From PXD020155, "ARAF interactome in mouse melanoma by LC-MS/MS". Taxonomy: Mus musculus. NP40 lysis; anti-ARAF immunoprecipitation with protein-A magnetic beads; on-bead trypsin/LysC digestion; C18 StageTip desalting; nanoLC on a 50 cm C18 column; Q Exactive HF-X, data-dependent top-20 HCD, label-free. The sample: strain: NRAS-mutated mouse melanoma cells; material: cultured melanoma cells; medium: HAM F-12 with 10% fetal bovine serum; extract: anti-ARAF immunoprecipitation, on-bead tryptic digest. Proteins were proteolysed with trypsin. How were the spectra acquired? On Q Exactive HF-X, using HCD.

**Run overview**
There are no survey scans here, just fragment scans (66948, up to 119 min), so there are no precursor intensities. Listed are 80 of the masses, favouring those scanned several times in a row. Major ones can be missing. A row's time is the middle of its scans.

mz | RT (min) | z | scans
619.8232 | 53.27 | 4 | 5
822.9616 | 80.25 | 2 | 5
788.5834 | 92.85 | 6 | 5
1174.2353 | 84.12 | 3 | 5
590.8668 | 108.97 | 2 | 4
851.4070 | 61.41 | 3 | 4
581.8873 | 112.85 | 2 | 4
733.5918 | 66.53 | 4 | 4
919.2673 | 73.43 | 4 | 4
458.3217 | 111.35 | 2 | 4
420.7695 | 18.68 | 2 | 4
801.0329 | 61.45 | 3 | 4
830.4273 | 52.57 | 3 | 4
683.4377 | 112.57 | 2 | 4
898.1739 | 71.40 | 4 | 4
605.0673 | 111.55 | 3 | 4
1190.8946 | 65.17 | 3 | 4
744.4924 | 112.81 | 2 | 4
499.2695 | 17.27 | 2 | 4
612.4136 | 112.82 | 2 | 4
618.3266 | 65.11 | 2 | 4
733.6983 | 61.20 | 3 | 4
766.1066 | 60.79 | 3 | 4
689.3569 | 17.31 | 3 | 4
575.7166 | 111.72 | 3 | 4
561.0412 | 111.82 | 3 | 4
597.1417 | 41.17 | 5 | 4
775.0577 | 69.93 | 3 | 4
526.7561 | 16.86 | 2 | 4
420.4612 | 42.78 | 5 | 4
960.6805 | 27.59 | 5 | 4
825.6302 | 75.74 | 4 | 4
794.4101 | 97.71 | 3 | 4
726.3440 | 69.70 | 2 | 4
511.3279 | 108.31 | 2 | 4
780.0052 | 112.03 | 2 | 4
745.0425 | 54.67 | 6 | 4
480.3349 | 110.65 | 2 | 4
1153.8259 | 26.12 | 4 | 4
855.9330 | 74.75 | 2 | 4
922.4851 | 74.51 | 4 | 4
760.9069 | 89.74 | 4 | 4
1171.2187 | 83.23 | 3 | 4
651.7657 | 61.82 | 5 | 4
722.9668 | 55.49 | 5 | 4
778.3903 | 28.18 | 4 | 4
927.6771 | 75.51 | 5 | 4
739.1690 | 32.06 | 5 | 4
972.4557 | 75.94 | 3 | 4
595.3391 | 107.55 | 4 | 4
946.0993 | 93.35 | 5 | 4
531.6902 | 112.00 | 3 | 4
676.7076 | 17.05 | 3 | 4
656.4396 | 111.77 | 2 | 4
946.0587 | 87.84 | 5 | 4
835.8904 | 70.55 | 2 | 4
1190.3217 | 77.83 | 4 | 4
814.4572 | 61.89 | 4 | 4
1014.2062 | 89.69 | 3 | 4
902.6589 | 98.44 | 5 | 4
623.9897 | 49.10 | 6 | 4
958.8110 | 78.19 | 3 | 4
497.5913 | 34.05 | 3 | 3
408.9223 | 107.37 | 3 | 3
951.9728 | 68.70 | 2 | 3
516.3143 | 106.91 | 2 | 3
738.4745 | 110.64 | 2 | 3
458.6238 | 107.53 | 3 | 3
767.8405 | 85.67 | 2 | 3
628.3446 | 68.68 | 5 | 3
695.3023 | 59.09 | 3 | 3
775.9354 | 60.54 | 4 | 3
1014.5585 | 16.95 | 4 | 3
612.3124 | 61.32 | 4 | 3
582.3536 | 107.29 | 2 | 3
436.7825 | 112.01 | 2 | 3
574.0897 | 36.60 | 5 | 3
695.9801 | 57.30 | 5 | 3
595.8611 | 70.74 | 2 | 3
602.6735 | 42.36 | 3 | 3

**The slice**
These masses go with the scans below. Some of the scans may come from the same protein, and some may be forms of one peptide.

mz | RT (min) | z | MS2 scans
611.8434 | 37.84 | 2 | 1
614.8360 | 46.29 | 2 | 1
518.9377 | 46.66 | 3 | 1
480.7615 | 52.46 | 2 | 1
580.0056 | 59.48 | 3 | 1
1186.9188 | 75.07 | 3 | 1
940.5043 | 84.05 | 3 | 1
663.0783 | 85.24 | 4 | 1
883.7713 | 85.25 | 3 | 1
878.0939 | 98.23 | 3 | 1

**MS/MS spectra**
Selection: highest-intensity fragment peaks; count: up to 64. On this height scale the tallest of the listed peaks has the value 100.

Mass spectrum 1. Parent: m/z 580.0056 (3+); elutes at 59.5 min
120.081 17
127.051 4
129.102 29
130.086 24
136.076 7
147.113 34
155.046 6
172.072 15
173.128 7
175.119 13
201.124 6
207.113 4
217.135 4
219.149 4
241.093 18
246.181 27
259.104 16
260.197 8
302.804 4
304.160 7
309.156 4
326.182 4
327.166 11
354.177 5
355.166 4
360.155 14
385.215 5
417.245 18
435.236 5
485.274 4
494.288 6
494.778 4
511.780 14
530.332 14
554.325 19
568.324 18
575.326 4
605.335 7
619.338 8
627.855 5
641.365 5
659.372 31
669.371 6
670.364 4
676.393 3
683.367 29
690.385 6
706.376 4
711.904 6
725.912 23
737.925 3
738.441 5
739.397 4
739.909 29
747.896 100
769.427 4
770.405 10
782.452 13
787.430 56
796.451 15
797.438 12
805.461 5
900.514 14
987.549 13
Putative peptide: FVLRISRDSYQLLK, very likely
Identified fragments: 147.113: y1; 260.197: y2; 511.780: y8^2; 494.288: b8^2; 619.338: b10^2; 683.367: b11^2; 739.909: b12^2; 796.451: b13^2; 129.102: y1-18; 130.086: y1-17; 737.925: y12-17^2; 219.149: a2; 120.081: imm. F; 136.076: imm. Y
Probably mixed in: GNSLQEILER, charge 2, m/z 579.81; its peaks: 172.072: b2; 175.119: y1; 259.104: b3; 304.160: y2; 417.245: y3; 530.332: y4; 659.372: y5; 787.430: y6; 900.514: y7; 987.549: y8

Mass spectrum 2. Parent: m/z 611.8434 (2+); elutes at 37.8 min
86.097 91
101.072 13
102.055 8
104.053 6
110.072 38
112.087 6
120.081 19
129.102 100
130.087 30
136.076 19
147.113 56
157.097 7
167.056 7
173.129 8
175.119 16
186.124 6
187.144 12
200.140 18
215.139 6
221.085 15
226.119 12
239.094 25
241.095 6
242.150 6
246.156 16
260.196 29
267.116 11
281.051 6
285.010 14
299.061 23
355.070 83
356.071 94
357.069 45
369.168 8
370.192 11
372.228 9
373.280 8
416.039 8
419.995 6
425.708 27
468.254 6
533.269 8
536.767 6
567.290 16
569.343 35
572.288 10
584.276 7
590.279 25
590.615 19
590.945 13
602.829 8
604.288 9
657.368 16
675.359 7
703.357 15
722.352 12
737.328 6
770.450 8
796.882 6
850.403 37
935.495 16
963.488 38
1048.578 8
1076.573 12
Compared with scan 1, the neutral mass is about 515.32 Da lighter. Shared peaks include that scan's y1 and y2. Moved by the same mass, divided by the ion's charge: that scan's b11^2 to 425.708 (b7^2 here).
Putative peptide: ISRDSYQLLK, very likely
Identified fragments: 147.113: y1; 260.196: y2; 373.280: y3; 722.352: b6; 850.403: b7; 425.708: b7^2; 963.488: b8; 1076.573: b9; 129.102: y1-18; 130.087: y1-17; 173.129: a2; 935.495: a8; 1048.578: a9; 86.097: imm. L/I; 101.072: imm. Q; 112.087: imm. R-17; 136.076: imm. Y

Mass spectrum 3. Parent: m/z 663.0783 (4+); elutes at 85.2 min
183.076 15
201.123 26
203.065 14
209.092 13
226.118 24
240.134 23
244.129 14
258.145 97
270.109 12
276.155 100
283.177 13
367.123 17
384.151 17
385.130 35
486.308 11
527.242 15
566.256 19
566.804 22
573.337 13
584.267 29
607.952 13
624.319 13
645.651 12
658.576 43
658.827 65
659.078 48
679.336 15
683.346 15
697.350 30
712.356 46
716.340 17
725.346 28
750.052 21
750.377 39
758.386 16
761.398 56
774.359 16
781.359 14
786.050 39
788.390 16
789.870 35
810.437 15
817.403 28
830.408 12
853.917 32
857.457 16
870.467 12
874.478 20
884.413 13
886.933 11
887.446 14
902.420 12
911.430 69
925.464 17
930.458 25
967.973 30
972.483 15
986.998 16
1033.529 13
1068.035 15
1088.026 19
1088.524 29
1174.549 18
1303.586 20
Putative peptide: QASDLSLIDKESDDVLERIMDEK, near certain
Identified fragments: 276.155: y2; 1033.529: y8; 566.804: y9^2; 624.319: y10^2; 725.346: y12^2; 789.870: y13^2; 853.917: y14^2; 911.430: y15^2; 607.952: y15^3; 967.973: y16^2; 645.651: y16^3; 683.346: y17^3; 1068.035: y18^2; 712.356: y18^3; 750.052: y19^3; 788.390: y20^3; 817.403: y21^3; 258.145: y2-18; 716.340: y12-18^2; 781.359: y13-17^2; 902.420: y15-18^2; 183.076: b2-17; 270.109: b3-17; 384.151: b4-18; 584.267: b6-18; 697.350: b7-18; 810.437: b8-18; 925.464: b9-18; 658.576: p-18^4; 658.827: p-17^4; 201.123: internal-LS; 203.065: internal-SD; 244.129: internal-DK; 659.078: p-17^4 13C

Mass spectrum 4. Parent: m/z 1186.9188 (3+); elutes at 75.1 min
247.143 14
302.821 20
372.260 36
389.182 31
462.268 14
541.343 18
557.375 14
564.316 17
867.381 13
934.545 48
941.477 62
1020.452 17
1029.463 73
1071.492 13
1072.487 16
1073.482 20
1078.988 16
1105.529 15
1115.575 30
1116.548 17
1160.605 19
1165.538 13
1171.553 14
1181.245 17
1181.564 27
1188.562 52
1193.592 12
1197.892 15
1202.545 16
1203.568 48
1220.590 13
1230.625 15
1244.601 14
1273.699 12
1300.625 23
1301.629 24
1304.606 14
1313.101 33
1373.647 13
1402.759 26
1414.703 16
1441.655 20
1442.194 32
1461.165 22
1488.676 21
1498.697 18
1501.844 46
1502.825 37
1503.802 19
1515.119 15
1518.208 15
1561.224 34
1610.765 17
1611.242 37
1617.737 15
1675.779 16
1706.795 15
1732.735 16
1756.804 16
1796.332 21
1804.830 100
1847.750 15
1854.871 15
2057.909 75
Putative peptide: VFFGLLKEPEIEVPLDDEDEEGENEEGKPKK, near certain
Identified fragments: 372.260: y3; 557.375: y5; 1115.575: y10; 1244.601: y11; 1373.647: y12; 1488.676: y13; 1617.737: y14; 1732.735: y15; 1847.750: y16; 2057.909: y18; 1029.463: y18^2; 1078.988: y19^2; 1313.101: y23^2; 1441.655: y25^2; 247.143: b2; 564.316: b5; 934.545: b8; 1273.699: b11; 1402.759: b12; 1501.844: b13; 1706.795: b30^2; 1020.452: y18-18^2; 1304.606: y23-17^2; 1181.245: p-17^3

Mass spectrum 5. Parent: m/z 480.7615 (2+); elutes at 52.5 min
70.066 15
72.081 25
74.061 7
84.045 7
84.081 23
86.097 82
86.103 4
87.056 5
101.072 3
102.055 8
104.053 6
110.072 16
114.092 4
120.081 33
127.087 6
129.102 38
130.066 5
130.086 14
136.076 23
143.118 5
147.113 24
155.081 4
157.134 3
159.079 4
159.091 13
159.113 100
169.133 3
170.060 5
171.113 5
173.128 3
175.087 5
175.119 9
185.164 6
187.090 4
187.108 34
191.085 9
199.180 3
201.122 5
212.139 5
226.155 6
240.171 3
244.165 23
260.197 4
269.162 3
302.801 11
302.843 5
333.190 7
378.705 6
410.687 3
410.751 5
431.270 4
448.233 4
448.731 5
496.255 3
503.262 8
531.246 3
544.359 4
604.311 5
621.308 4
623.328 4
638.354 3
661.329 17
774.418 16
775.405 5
Putative peptide: unidentified

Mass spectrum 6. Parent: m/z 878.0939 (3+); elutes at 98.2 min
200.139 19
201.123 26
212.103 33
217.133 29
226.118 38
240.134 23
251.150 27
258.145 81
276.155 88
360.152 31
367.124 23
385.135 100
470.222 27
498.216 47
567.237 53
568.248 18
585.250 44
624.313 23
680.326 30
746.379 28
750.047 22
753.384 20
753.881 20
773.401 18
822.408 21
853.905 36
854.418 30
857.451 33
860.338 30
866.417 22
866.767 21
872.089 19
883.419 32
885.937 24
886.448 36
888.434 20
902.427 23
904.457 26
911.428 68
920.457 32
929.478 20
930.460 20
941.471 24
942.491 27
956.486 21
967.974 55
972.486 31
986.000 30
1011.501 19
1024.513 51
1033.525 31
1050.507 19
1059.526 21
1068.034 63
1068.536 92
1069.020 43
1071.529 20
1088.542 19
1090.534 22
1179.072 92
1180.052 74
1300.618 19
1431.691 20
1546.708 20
Compared with scan 3, this peptide measures about 17.02 Da lighter. Shared peaks include that scan's y2, y8, y10^2, y14^2, y15^2, y16^2 and y18^2.
Putative peptide: (pyro)-QASDLSLIDKESDDVLERIMDEK, very likely
Identified fragments: 276.155: y2; 920.457: y7; 1033.525: y8; 624.313: y10^2; 853.905: y14^2; 911.428: y15^2; 967.974: y16^2; 1024.513: y17^2; 1068.034: y18^2; 385.135: b4; 498.216: b5; 585.250: b6; 1179.072: b21^2; 258.145: y2-18; 773.401: y6-18; 902.427: y7-18; 1431.691: y12-18; 1059.526: y18-17^2; 367.124: b4-18; 567.237: b6-18; 680.326: b7-18; 470.222: a5; 872.089: p-18^3; 201.123: internal-LS; 1068.536: y18^2 13C

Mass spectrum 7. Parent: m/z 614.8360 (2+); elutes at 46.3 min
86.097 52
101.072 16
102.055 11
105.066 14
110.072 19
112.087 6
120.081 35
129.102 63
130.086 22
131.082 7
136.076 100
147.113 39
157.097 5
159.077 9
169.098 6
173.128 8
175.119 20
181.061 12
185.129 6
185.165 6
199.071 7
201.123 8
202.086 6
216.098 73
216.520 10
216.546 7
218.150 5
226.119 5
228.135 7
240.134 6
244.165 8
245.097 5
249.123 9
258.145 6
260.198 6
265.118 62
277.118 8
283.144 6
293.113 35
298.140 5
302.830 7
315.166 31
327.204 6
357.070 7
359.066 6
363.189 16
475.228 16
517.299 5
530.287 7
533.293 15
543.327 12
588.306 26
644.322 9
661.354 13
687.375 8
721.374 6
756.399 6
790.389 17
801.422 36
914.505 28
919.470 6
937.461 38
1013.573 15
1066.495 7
Putative peptide: SQVINVIGNER, near certain
Identified fragments: 175.119: y1; 475.228: y4; 588.306: y5; 687.375: y6; 801.422: y7; 914.505: y8; 1013.573: y9; 216.098: b2; 315.166: b3; 199.071: b2-17; 298.140: b3-17; 327.204: internal-VIN; 86.097: imm. L/I; 101.072: imm. Q; 102.055: imm. E; 112.087: imm. R-17
Probably mixed in: YEFEQGLSEK, charge 2, m/z 615.29; its peaks: 147.113: y1; 293.113: b2; 363.189: y3; 533.293: y5; 661.354: y6; 790.389: y7; 937.461: y8

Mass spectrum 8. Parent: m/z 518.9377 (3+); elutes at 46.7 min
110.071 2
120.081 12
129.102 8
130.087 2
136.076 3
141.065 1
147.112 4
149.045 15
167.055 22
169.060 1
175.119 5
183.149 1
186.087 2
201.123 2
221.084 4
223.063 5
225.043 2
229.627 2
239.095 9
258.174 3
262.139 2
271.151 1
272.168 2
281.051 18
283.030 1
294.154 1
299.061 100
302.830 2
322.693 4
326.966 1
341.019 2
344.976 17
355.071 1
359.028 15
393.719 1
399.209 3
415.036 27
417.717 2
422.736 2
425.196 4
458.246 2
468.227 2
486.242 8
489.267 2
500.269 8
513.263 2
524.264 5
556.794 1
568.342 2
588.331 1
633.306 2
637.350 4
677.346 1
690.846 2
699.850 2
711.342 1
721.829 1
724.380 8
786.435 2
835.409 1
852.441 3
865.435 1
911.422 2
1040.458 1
Putative peptide: (pyro)-QSNLREAEEALRR, very likely
Identified fragments: 175.119: y1; 258.174: y4^2; 322.693: y5^2; 422.736: y7^2; 711.342: b6; 911.422: b8; 1040.458: b9; 690.846: b12^2; 556.794: y9-17^2; 513.263: p-17^3

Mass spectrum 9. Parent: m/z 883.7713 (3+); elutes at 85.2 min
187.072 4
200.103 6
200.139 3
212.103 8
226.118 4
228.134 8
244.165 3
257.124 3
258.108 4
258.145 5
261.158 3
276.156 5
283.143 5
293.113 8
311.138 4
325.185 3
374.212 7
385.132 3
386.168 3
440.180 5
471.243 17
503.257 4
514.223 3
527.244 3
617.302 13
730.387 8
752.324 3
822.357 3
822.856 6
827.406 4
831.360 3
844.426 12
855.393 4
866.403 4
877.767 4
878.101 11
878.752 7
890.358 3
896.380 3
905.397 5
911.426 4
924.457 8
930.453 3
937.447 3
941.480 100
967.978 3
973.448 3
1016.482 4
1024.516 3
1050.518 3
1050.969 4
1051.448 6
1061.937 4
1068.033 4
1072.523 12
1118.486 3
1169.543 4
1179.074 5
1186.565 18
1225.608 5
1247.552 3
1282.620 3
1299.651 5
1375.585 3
Same neutral mass as scan 3, in a different charge state and at about the same time. Recurring here: scan 3's y2, y15^2, y16^2 and y18^2.
Putative peptide: QASDLSLIDKESDDVLERIMDEK, very likely
Identified fragments: 276.156: y2; 911.426: y15^2; 967.978: y16^2; 1024.516: y17^2; 1068.033: y18^2; 1225.608: y21^2; 200.103: b2; 258.145: y2-18; 617.302: y5-18; 1179.074: b21-17^2; 877.767: p-18^3; 878.101: p-17^3

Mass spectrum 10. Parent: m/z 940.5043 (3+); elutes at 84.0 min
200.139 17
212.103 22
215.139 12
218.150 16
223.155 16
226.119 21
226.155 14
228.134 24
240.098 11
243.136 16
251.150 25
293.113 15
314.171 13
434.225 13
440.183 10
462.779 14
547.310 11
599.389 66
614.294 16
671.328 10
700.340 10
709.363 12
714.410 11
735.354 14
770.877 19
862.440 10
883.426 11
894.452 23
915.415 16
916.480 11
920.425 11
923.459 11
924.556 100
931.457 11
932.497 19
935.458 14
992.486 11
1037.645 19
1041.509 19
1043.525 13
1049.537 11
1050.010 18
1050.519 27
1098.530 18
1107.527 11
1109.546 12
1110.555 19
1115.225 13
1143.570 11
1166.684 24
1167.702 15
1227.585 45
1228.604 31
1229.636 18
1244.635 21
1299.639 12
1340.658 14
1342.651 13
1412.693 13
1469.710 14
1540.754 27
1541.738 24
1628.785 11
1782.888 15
Putative peptide: IREYFGQFGEIEAIELPIDPKLNK, near certain
Identified fragments: 599.389: y5; 714.410: y6; 924.556: y8; 462.779: y8^2; 1037.645: y9; 1166.684: y10; 709.363: b5; 894.452: b7; 1041.509: b8; 1098.530: b9; 1227.585: b10; 614.294: b10^2; 1340.658: b11; 1469.710: b12; 735.354: b12^2; 1540.754: b13; 770.877: b13^2; 1782.888: b15; 883.426: b15-17^2; 200.139: internal-LN-28; 215.139: internal-EI-28; 226.155: internal-PK; 228.134: internal-LN; 243.136: internal-EI; 293.113: internal-EY; 314.171: internal-IEA; 440.183: internal-EYF

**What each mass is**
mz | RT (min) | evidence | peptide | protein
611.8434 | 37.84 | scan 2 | ISRDSYQLLK | a variant or close relative of Taf5
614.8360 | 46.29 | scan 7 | SQVINVIGNER | Dock1
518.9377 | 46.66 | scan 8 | (pyro)-QSNLREAEEALRR | Taf5
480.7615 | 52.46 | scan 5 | unlabelled | -
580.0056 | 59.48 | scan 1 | FVLRISRDSYQLLK | a variant or close relative of Taf5
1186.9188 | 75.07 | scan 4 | VFFGLLKEPEIEVPLDDEDEEGENEEGKPKK | Taf5
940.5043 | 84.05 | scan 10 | IREYFGQFGEIEAIELPIDPKLNK | Hnrnpab
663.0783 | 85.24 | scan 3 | QASDLSLIDKESDDVLERIMDEK | Taf5
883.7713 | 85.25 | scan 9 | QASDLSLIDKESDDVLERIMDEK | Taf5
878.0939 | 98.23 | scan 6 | (pyro)-QASDLSLIDKESDDVLERIMDEK | Taf5

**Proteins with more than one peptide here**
- Scans 1, 2, 3, 4, 6, 8 and 9: 5 peptides of Transcription initiation factor TFIID subunit 5 (Taf5, Q8C092) or of its close relatives.